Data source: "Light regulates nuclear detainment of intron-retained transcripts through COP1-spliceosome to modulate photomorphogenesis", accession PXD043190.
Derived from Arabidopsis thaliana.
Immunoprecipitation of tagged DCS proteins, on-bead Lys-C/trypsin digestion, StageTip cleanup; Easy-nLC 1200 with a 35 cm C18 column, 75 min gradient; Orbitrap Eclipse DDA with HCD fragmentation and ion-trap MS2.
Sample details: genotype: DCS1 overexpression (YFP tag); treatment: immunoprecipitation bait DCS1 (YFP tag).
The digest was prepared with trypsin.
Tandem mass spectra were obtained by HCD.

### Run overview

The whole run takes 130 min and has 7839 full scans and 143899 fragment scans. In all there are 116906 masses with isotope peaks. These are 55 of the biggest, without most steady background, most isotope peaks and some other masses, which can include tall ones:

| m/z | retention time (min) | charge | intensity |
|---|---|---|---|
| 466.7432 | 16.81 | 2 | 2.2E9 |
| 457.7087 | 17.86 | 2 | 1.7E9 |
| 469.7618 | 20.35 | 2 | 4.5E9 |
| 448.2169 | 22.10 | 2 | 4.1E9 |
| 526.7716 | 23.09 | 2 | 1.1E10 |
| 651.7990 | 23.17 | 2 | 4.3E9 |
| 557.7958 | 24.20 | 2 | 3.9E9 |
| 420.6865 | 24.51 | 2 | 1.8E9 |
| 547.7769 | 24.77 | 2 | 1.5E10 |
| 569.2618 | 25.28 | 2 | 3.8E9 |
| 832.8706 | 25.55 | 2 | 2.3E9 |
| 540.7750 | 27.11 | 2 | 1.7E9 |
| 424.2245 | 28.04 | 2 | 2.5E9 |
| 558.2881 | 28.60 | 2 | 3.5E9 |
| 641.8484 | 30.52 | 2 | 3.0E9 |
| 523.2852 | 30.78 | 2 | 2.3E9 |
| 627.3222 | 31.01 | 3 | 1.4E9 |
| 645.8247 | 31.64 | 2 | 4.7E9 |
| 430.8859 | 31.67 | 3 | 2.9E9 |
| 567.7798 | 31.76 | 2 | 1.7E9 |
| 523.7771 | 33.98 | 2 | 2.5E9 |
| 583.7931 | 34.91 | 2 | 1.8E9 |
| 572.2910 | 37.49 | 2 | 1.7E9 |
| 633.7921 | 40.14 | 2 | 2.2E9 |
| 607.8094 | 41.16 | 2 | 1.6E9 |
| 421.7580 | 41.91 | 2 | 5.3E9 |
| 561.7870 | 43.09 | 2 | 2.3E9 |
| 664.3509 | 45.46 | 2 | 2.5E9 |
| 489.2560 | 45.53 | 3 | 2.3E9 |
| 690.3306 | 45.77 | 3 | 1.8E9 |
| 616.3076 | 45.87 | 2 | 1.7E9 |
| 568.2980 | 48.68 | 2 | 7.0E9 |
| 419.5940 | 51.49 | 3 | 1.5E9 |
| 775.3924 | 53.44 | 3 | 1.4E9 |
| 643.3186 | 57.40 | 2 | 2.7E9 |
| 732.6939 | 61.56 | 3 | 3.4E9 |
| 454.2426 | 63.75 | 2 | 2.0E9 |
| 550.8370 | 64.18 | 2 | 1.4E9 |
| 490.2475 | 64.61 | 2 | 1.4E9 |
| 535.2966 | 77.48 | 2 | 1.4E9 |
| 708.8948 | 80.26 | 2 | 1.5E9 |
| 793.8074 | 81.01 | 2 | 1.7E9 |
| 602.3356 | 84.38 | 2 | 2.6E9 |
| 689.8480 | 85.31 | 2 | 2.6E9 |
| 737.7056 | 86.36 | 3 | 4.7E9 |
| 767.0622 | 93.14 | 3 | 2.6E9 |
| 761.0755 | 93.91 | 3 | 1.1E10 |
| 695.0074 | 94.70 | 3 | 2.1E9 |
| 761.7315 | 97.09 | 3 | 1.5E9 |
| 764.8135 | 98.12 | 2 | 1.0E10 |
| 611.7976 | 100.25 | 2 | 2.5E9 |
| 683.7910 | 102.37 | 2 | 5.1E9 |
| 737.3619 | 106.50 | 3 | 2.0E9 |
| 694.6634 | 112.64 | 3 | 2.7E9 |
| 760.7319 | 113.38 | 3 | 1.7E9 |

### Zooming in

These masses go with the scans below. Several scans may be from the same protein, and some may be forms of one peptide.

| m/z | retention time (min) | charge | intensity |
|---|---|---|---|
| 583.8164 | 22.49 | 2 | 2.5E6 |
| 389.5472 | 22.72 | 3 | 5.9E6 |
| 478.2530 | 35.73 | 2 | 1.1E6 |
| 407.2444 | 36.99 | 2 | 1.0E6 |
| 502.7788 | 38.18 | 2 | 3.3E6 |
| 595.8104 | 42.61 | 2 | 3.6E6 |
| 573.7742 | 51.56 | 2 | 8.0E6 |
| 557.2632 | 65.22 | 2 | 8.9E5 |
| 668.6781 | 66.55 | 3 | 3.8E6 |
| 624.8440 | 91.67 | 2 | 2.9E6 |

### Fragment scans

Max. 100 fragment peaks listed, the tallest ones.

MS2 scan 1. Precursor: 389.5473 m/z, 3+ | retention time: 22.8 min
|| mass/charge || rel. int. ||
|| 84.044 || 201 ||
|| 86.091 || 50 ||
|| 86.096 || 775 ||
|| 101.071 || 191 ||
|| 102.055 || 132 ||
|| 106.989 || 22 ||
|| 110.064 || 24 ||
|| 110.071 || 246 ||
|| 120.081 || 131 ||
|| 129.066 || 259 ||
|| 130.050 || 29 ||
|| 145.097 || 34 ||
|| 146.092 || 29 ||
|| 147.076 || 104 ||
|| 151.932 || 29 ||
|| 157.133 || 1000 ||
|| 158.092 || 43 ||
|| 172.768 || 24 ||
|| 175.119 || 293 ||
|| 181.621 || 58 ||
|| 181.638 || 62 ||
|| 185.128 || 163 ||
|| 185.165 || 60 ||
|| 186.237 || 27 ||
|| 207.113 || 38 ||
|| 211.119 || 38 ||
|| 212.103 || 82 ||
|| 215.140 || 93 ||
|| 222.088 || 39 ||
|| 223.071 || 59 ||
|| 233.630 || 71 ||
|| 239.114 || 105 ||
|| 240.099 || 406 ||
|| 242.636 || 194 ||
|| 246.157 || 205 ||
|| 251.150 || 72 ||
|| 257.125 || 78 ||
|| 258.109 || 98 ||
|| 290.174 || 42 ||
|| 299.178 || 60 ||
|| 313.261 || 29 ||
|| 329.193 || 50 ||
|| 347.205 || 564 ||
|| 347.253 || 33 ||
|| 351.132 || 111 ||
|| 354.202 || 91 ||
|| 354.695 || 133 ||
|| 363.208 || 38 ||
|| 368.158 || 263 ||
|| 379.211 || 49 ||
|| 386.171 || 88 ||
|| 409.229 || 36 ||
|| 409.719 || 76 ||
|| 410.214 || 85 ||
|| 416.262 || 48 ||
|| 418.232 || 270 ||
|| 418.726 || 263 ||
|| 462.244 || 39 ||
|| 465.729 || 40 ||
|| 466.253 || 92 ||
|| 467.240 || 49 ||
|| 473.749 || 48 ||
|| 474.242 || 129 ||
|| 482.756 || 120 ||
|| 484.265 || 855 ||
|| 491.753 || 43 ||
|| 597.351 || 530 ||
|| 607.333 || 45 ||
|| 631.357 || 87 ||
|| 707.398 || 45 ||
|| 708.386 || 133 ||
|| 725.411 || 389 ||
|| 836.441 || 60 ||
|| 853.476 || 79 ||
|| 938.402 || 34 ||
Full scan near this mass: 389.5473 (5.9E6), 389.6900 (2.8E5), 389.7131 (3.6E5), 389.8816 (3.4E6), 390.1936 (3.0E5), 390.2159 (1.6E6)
Annotated peaks: 84.044 (imm E-H2O), 86.096 (imm L/I), 101.071 (imm Q), 102.055 (imm E), 110.071 (imm H), 157.133 (a2), 158.092 (y1-NH3), 175.119 (y1), 185.128 (b2), 211.119 (internal HT-CO), 233.630 (y4-H2O²⁺), 239.114 (internal HT), 240.099 (internal EQ-H2O), 242.636 (y4²⁺), 246.157 (y2), 251.150 (internal LH), 257.125 (internal QQ), 258.109 (internal EQ), 290.174 (y5-H2O²⁺), 299.178 (y5²⁺), 329.193 (y3-H2O), 347.205 (y3), 354.202 (y6-H2O²⁺), 354.695 (y6-NH3²⁺), 363.208 (y6²⁺), 368.158 (internal EQQ-H2O), 379.211 (internal QLH), 386.171 (internal EQQ), 418.232 (y7-H2O²⁺), 418.726 (y7-NH3²⁺), 466.253 (y4-H2O), 467.240 (y4-NH3), 482.756 (y8-H2O²⁺), 484.265 (y4), 491.753 (y8²⁺), 597.351 (y5), 707.398 (y6-H2O), 708.386 (y6-NH3), 725.411 (y6), 836.441 (y7-NH3), 853.476 (y7)
Potential peptides: {"ALEQQLHTAR": "very strong"}

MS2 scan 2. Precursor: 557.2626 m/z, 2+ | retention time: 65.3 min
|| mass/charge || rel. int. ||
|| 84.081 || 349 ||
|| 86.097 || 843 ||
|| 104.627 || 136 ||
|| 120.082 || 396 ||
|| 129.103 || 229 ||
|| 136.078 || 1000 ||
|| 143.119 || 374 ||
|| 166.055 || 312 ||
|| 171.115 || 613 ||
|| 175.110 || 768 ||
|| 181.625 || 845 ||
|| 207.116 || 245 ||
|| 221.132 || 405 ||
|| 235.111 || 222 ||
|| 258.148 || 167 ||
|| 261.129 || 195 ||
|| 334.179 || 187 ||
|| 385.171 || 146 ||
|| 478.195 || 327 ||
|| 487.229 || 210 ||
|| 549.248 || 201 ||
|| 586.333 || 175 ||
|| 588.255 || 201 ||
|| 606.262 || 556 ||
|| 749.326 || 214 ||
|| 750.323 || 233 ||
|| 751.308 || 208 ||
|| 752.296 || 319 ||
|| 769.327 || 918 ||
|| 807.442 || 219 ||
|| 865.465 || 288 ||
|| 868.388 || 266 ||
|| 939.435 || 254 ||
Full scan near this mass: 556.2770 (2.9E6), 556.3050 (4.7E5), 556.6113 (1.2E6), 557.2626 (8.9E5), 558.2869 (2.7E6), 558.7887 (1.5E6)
Annotated peaks: 120.082 (imm F), 136.078 (imm Y), 143.119 (internal VA-CO), 171.115 (internal VA), 175.110 (y2), 334.179 (internal YVA), 478.195 (b5), 588.255 (b6-H2O), 606.262 (b6), 752.296 (b7-NH3), 769.327 (b7), 939.435 (b9)
Potential peptides: {"FGSDAQYVAVG": "very strong"}

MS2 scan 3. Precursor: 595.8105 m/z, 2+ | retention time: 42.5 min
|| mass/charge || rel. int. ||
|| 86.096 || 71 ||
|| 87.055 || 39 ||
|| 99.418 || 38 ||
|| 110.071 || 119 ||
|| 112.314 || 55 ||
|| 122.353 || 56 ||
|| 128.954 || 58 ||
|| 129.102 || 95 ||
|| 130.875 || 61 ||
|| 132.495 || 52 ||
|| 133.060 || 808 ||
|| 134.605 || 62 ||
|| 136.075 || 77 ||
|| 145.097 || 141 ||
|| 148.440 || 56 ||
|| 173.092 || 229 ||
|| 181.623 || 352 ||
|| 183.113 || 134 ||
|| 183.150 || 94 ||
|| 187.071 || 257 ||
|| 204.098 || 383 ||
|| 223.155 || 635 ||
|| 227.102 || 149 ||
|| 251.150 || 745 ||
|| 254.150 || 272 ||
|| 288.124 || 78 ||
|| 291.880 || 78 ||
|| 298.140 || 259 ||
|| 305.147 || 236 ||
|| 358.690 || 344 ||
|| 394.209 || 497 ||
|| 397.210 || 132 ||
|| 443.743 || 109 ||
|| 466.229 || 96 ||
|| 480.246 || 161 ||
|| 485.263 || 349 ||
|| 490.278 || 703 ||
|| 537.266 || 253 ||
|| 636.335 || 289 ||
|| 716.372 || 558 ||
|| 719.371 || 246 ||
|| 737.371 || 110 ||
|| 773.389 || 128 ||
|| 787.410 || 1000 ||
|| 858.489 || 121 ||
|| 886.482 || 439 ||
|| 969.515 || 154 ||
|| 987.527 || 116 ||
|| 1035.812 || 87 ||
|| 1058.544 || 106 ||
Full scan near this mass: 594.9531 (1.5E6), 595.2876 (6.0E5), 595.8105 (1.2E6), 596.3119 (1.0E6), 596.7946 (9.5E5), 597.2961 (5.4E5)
Annotated peaks: 86.096 (imm L/I), 87.055 (imm N), 110.071 (imm H), 133.060 (y1), 145.097 (internal TA-CO), 173.092 (internal TA), 187.071 (y2-NH3), 204.098 (y2), 223.155 (a2), 227.102 (internal PE), 251.150 (b2), 298.140 (internal APE), 305.147 (y3), 358.690 (b7²⁺), 394.209 (b8²⁺), 397.210 (internal PEAV), 443.743 (b9²⁺), 466.229 (internal PAAPE), 485.263 (b10-H2O²⁺), 490.278 (b5), 537.266 (internal PAAPEA), 716.372 (b7), 787.410 (b8), 858.489 (a9), 886.482 (b9), 969.515 (b10-H2O), 987.527 (b10)
Potential peptides: {"HIPAAPEAVTAN": "very strong"}

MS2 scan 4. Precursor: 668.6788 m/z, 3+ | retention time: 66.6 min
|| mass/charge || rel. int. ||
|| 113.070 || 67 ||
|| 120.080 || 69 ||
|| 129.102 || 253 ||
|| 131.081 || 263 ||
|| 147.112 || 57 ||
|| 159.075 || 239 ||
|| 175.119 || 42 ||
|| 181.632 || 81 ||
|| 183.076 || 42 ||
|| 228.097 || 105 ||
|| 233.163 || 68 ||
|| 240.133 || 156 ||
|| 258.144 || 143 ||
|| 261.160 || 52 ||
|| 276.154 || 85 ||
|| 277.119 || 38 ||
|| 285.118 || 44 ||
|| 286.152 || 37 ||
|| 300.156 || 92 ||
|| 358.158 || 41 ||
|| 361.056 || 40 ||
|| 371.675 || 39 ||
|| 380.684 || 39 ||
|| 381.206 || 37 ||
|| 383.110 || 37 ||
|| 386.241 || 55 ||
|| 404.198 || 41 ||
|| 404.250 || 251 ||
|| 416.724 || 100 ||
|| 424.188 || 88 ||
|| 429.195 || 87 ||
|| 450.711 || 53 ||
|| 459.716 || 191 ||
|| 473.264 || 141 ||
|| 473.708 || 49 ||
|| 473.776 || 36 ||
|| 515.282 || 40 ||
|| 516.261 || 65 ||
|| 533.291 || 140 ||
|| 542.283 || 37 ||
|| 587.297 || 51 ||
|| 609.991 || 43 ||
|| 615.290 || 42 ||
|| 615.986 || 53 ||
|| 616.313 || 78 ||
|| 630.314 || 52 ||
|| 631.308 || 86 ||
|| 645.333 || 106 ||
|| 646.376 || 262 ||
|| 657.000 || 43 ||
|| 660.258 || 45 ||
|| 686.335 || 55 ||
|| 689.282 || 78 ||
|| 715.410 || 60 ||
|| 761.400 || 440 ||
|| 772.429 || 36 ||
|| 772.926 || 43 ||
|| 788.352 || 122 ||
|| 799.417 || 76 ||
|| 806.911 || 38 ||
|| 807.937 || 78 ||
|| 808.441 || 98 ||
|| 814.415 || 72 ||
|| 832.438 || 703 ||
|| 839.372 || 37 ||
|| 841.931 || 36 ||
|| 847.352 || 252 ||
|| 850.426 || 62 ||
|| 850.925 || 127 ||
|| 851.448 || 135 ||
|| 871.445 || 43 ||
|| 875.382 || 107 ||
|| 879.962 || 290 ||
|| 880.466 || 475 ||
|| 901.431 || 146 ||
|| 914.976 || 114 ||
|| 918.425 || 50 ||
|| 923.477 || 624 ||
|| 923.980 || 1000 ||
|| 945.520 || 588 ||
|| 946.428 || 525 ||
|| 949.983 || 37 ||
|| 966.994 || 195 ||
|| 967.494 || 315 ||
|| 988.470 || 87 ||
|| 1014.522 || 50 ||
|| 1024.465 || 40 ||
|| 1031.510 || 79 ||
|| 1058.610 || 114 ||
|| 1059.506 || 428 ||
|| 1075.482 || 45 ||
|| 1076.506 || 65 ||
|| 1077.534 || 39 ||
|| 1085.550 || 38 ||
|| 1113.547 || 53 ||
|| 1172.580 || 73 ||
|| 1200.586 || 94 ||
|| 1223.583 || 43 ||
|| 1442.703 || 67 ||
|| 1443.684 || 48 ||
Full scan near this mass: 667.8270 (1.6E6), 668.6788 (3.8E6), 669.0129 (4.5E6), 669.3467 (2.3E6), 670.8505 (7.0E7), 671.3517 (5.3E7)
Annotated peaks: 129.102 (y1-H2O), 131.081 (a2), 147.112 (y1), 159.075 (b2), 228.097 (b3-H2O), 258.144 (y2-H2O), 276.154 (y2), 285.118 (b4-H2O), 300.156 (internal LAD), 358.158 (b8-NH3²⁺), 381.206 (y6²⁺), 386.241 (y3-H2O), 404.250 (y3), 416.724 (y7²⁺), 429.195 (internal ADLE), 473.264 (y8²⁺), 473.708 (b10²⁺), 515.282 (y4-H2O), 516.261 (y4-NH3), 533.291 (y4), 615.986 (y17³⁺), 646.376 (y5), 761.400 (y6), 772.429 (y13²⁺), 772.926 (y13²⁺ iso1), 799.417 (y14-NH3²⁺), 807.937 (y14²⁺), 808.441 (y14²⁺ iso1), 832.438 (y7), 847.352 (b9), 851.448 (y15²⁺), 871.445 (y16-NH3²⁺), 879.962 (y16²⁺), 880.466 (y16²⁺ iso1), 914.976 (y17-NH3²⁺), 918.425 (a10), 923.477 (y17²⁺), 923.980 (y17²⁺ iso1), 945.520 (y8), 946.428 (b10), 966.994 (y18²⁺), 967.494 (y18²⁺ iso1), 1031.510 (a11), 1058.610 (y9), 1059.506 (b11), 1172.580 (b12)
Potential peptides: {"ASSGSADRDVILADLEKEK": "very strong"}

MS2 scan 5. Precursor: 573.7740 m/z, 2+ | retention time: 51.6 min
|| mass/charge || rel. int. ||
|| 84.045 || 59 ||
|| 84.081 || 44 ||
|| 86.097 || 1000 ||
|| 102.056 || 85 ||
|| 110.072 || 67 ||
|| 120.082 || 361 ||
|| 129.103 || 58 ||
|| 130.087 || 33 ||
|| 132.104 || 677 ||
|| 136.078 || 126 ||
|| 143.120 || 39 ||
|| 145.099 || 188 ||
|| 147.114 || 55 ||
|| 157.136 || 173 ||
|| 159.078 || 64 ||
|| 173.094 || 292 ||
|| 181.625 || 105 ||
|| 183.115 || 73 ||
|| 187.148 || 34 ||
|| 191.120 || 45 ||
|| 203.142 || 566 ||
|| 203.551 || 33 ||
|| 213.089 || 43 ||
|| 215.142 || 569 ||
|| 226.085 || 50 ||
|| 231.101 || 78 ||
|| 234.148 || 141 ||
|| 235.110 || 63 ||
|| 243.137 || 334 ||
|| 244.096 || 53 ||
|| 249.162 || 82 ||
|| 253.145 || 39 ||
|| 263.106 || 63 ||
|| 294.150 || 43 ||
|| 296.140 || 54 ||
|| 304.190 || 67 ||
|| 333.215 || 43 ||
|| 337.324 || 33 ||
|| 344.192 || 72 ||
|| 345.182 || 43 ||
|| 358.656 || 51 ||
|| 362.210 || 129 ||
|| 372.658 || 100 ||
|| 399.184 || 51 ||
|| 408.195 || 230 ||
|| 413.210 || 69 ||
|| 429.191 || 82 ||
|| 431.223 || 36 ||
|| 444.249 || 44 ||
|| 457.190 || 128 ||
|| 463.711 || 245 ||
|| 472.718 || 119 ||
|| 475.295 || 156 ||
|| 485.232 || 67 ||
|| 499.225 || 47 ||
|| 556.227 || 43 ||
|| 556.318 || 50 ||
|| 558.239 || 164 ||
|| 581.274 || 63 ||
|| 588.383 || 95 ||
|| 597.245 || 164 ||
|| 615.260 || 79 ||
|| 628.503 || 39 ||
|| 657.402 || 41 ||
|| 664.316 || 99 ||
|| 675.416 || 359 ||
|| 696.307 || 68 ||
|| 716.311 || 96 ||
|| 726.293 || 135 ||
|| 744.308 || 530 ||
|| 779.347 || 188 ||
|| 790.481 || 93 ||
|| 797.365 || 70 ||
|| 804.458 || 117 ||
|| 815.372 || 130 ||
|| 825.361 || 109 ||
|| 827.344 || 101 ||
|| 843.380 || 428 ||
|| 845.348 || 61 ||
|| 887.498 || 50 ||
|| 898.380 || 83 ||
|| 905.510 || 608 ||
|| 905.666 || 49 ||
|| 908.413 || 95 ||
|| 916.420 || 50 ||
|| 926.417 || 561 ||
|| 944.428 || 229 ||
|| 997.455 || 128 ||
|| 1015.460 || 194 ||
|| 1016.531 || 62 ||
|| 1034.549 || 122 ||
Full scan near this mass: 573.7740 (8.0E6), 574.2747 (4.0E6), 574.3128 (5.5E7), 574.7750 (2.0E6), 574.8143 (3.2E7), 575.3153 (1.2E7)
Annotated peaks: 84.045 (imm E-H2O), 86.097 (imm L/I), 102.056 (imm E), 110.072 (imm H), 120.082 (imm F), 132.104 (y1), 145.099 (internal TA-CO), 159.078 (internal TG), 173.094 (internal TA), 203.142 (y2), 235.110 (a2), 263.106 (b2), 296.140 (internal GHT), 304.190 (y3), 372.658 (b7²⁺), 429.191 (a4), 457.190 (b4), 463.711 (b9-H2O²⁺), 472.718 (b9²⁺), 499.225 (b10-H2O²⁺), 558.239 (b5), 597.245 (b6-H2O), 615.260 (b6), 716.311 (a7), 726.293 (b7-H2O), 744.308 (b7), 825.361 (b8-H2O), 843.380 (b8), 926.417 (b9-H2O), 944.428 (b9), 997.455 (b10-H2O), 1015.460 (b10)
Potential peptides: {"FDGHTGEVTAI": "very strong"}

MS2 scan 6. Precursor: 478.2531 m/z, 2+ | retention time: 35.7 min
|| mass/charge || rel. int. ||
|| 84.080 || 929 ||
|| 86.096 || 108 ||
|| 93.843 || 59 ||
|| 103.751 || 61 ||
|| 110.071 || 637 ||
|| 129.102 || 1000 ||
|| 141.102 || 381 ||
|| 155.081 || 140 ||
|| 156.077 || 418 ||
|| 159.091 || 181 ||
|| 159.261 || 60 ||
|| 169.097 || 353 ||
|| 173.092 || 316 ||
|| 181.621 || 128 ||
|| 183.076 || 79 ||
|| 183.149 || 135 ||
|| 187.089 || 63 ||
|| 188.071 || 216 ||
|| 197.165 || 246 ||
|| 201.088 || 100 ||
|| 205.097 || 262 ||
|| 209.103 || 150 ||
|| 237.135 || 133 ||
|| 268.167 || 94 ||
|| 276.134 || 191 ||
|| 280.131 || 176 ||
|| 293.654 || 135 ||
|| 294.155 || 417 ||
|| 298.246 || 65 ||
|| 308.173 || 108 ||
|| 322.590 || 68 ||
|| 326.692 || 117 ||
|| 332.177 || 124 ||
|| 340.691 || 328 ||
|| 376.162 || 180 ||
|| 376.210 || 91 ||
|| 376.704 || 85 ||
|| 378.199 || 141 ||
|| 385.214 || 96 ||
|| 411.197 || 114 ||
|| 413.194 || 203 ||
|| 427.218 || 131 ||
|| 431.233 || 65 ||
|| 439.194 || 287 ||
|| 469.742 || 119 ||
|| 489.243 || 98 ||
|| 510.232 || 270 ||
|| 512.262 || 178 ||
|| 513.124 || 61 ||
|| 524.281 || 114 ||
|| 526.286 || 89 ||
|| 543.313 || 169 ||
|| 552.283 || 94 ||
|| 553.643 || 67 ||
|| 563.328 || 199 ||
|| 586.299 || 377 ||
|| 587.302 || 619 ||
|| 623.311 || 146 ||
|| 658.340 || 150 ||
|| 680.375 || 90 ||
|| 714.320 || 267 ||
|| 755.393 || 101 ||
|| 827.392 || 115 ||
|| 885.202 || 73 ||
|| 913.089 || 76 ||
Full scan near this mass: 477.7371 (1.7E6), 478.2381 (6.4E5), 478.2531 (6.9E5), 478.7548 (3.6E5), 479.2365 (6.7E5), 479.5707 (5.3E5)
Annotated peaks: 84.080 (imm K-NH3), 86.096 (imm L/I), 110.071 (imm H), 159.091 (imm W), 187.089 (y1-H2O), 205.097 (y1), 276.134 (y2), 308.173 (internal VHA), 332.177 (b6-NH3²⁺), 340.691 (b6²⁺), 376.210 (b7²⁺), 413.194 (y3), 427.218 (b4-NH3), 439.194 (internal SDVH), 469.742 (prec-NH3²⁺), 512.262 (y4), 526.286 (b5-NH3), 543.313 (b5), 680.375 (b6), 714.320 (y6)
Potential peptides: {"KISDVHAW": "very strong"}

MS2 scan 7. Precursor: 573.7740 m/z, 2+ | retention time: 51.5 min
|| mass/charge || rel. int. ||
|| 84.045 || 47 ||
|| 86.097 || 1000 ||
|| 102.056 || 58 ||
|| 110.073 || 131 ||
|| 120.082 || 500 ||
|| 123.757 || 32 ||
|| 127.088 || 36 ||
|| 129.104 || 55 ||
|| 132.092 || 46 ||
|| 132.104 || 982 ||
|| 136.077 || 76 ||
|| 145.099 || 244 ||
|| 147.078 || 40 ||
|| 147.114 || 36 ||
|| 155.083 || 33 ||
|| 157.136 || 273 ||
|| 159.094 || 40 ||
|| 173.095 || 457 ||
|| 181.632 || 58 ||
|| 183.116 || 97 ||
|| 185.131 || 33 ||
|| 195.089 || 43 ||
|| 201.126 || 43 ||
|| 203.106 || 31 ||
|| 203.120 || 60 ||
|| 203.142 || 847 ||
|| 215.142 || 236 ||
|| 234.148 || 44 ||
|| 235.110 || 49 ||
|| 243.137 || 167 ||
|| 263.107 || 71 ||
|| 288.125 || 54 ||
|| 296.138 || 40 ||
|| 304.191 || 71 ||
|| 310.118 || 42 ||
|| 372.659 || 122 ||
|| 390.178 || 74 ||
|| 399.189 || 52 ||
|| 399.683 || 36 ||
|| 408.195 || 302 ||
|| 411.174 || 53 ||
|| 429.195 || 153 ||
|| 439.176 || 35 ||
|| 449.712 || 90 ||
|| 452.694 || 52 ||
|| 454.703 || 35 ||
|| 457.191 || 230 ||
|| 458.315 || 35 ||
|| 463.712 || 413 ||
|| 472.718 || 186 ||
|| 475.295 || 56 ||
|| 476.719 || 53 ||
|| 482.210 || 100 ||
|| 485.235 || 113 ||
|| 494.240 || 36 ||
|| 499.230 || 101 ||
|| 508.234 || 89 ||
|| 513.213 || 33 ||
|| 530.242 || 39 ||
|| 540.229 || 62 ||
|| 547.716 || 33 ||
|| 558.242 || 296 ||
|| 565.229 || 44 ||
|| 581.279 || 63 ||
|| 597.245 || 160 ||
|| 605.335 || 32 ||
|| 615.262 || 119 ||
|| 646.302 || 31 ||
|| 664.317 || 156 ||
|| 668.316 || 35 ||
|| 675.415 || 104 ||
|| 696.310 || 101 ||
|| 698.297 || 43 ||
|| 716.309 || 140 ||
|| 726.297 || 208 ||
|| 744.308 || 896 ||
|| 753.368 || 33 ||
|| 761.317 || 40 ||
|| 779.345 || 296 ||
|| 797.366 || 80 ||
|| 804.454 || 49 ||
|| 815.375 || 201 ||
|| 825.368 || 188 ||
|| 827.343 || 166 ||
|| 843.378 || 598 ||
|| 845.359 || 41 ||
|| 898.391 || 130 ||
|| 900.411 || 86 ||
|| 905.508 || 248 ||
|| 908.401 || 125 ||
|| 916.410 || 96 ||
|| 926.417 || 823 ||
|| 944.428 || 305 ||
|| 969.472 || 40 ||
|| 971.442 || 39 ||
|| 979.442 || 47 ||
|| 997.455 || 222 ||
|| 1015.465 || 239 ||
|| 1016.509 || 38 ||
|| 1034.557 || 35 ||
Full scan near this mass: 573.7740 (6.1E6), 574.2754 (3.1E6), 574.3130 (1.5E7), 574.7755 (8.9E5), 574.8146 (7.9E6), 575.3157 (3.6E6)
Same precursor as scan 5 and at about the same time. The peaks in common include scan 5's b7²⁺, b8, b9, b9²⁺, b10, y1, y2 and y3.
Annotated peaks: 84.045 (imm E-H2O), 86.097 (imm L/I), 102.056 (imm E), 110.073 (imm H), 120.082 (imm F), 132.104 (y1), 145.099 (internal TA-CO), 155.083 (internal TA-H2O), 173.095 (internal TA), 183.116 (internal VT-H2O), 185.131 (y2-H2O), 195.089 (internal GH), 201.126 (internal VT), 203.142 (y2), 235.110 (a2), 263.107 (b2), 288.125 (internal TGE), 296.138 (internal GHT), 304.191 (y3), 310.118 (internal DGH), 372.659 (b7²⁺), 429.195 (a4), 439.176 (b4-H2O), 457.191 (b4), 463.712 (b9-H2O²⁺), 472.718 (b9²⁺), 499.230 (b10-H2O²⁺), 508.234 (b10²⁺), 530.242 (a5), 540.229 (b5-H2O), 558.242 (b5), 597.245 (b6-H2O), 615.262 (b6), 716.309 (a7), 726.297 (b7-H2O), 744.308 (b7), 825.368 (b8-H2O), 843.378 (b8), 926.417 (b9-H2O), 944.428 (b9), 997.455 (b10-H2O), 1015.465 (b10)
Potential peptides: {"FDGHTGEVTAI": "very strong"}

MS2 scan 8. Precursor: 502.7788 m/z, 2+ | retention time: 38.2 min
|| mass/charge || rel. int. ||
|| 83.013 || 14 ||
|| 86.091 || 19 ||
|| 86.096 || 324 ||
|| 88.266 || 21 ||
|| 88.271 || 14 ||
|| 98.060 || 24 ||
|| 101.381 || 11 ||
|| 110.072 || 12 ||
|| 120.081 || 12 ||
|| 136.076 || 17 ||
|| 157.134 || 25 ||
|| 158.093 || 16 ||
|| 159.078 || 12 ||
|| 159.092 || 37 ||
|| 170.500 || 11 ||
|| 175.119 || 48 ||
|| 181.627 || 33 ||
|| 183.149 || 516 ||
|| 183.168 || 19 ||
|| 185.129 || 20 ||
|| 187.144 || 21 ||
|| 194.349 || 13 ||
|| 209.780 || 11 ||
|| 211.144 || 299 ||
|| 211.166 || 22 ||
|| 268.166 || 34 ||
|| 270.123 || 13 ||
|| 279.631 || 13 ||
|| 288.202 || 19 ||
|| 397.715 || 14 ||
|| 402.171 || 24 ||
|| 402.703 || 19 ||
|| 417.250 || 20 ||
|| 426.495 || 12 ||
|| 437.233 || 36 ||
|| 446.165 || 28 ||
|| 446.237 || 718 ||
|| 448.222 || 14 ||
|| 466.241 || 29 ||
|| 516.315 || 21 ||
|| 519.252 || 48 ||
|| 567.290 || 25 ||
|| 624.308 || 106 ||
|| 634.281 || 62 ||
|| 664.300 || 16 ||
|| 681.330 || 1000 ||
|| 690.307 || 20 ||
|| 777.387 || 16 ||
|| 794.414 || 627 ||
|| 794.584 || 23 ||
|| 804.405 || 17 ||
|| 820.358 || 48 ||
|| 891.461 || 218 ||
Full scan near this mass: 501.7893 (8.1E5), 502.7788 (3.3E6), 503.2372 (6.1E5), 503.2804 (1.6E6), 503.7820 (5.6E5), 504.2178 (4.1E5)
Annotated peaks: 86.096 (imm L/I), 136.076 (imm Y), 158.093 (y1-NH3), 159.078 (internal GT), 175.119 (y1), 183.149 (a2), 211.144 (b2), 268.166 (internal PLG), 397.715 (y7²⁺), 437.233 (y8-H2O²⁺), 446.237 (y8²⁺), 466.241 (y3), 567.290 (y4), 624.308 (y5), 664.300 (y6-NH3), 681.330 (y6), 777.387 (y7-NH3), 794.414 (y7), 891.461 (y8)
Potential peptides: {"IPLGGTYQR": "very strong"}

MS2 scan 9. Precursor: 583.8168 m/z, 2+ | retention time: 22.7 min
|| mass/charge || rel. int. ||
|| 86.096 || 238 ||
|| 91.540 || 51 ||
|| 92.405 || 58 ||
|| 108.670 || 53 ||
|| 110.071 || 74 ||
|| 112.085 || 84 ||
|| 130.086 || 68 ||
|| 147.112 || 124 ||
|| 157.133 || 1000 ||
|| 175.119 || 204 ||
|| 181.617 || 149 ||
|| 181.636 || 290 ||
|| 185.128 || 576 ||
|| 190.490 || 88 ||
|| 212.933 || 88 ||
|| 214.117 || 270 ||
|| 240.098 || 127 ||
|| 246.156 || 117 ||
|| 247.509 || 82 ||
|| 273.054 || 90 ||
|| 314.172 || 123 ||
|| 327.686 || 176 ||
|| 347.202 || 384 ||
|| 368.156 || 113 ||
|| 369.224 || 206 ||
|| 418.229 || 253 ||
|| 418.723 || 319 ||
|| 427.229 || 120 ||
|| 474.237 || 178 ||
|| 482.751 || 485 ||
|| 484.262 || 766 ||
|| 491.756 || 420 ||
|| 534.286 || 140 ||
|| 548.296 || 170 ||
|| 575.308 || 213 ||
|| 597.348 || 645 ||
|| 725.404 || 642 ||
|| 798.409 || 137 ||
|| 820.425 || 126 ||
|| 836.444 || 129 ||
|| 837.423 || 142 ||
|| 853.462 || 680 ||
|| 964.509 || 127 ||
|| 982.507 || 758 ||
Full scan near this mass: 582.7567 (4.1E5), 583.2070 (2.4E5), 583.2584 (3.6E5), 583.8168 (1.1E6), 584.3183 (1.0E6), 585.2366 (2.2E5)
Same neutral mass as scan 1, at another charge and at about the same time. The peaks in common include scan 1's y1, y2, y3, y4, y5, y6, y7 and y8²⁺.
Annotated peaks: 86.096 (imm L/I), 110.071 (imm H), 112.085 (imm R-NH3), 157.133 (a2), 175.119 (y1), 185.128 (b2), 246.156 (y2), 314.172 (b3), 347.202 (y3), 418.229 (y7-H2O²⁺), 418.723 (y7-NH3²⁺), 427.229 (y7²⁺), 482.751 (y8-H2O²⁺), 484.262 (y4), 491.756 (y8²⁺), 548.296 (y9²⁺), 575.308 (prec-NH3²⁺), 597.348 (y5), 725.404 (y6), 820.425 (b7), 836.444 (y7-NH3), 853.462 (y7), 964.509 (y8-H2O), 982.507 (y8)
Potential peptides: {"ALEQQLHTAR": "very strong"}

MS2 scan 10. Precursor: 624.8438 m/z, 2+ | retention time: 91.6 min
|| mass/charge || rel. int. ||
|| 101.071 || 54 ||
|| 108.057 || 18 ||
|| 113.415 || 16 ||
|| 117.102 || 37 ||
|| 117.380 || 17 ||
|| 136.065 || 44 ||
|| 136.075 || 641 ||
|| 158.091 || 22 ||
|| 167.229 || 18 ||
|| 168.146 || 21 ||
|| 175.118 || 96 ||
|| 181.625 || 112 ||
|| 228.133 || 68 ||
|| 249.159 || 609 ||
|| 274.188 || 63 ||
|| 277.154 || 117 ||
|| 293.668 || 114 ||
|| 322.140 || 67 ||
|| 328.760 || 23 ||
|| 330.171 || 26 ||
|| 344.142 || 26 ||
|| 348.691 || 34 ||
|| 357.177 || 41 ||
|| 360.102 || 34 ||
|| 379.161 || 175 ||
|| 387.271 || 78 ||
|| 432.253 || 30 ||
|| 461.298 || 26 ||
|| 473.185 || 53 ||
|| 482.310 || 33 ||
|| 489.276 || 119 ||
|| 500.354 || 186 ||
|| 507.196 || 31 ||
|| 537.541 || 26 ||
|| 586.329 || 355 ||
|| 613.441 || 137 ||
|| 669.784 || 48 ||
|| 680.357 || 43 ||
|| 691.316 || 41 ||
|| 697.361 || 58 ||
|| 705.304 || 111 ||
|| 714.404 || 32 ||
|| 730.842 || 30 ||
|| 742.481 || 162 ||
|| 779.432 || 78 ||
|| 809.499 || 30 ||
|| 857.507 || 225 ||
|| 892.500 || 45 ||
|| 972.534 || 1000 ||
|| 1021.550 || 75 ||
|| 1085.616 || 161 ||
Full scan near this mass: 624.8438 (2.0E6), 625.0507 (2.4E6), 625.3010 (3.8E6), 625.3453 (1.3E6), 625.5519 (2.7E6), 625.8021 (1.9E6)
Annotated peaks: 136.075 (imm Y), 158.091 (y1-NH3), 175.118 (y1), 249.159 (a2), 274.188 (y2), 277.154 (b2), 344.142 (internal LDD), 360.102 (internal DDE), 387.271 (y3), 473.185 (internal LDDE), 500.354 (y4), 613.441 (y5), 742.481 (y6), 857.507 (y7), 972.534 (y8), 1085.616 (y9)
Potential peptides: {"YLDDEILIVR": "very strong"}

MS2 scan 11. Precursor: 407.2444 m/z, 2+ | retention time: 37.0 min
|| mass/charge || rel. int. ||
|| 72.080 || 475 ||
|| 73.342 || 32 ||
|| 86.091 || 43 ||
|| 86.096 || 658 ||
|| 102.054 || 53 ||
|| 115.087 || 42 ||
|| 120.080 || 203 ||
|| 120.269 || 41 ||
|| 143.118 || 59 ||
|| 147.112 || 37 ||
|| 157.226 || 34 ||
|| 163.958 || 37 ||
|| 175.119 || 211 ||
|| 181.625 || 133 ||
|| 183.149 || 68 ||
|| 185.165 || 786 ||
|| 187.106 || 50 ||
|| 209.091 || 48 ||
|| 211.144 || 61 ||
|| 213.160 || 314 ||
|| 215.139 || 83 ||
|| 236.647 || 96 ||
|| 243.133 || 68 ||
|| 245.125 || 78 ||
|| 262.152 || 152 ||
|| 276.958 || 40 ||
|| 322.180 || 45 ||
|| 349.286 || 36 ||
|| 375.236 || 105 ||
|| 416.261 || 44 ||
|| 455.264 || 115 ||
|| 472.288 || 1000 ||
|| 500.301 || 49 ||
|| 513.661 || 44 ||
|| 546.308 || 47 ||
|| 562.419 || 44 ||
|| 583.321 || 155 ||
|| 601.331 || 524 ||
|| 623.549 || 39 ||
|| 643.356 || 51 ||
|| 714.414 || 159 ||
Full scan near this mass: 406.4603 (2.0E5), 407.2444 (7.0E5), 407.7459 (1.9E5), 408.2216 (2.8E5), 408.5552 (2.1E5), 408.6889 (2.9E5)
Annotated peaks: 72.080 (imm V), 86.096 (imm L/I), 102.054 (imm E), 175.119 (y1), 183.149 (internal PL-CO), 185.165 (a2), 211.144 (internal PL), 213.160 (b2), 215.139 (internal LE-CO), 236.647 (y4²⁺), 243.133 (internal LE), 245.125 (y2-NH3), 262.152 (y2), 375.236 (y3), 455.264 (y4-NH3), 472.288 (y4), 583.321 (y5-H2O), 601.331 (y5), 714.414 (y6)
Potential peptides: {"VLEPLSR": "very strong"}

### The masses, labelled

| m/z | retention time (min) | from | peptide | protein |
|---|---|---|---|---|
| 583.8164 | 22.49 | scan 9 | ALEQQLHTAR | PRP19B (or a close relative) |
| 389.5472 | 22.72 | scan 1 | ALEQQLHTAR | PRP19B (or a close relative) |
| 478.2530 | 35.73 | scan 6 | KISDVHAW | DBP |
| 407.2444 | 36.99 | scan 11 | VLEPLSR | ATI1 |
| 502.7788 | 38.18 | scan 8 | IPLGGTYQR | PAP9 |
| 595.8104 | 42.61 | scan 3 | HIPAAPEAVTAN | PRP19B |
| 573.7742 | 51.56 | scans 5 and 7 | FDGHTGEVTAI | PRP19B |
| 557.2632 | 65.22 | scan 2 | FGSDAQYVAVG | PRP19B |
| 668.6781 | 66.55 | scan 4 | ASSGSADRDVILADLEKEK | DBP |
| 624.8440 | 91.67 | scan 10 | YLDDEILIVR | PAP9 |

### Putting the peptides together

- Scans 1, 2, 3, 5, 7 and 9: 4 peptides of Pre-mRNA-processing factor 19 homolog 2 (PRP19B, O22785). These scans cover residues 89-98, 135-146, 391-401 and 488-498 of its 525 residues. 1 of the peptides could also come from a close relative.
- Scans 4 and 6: 2 peptides of Remorin (DBP, O80837). These scans cover residues 62-80 and 103-110 of its 190 residues.
- Scans 8 and 10: 2 peptides of Probable plastid-lipid-associated protein 9, chloroplastic (PAP9, Q9M2P7). These scans cover residues 254-262 and 268-277 of its 308 residues.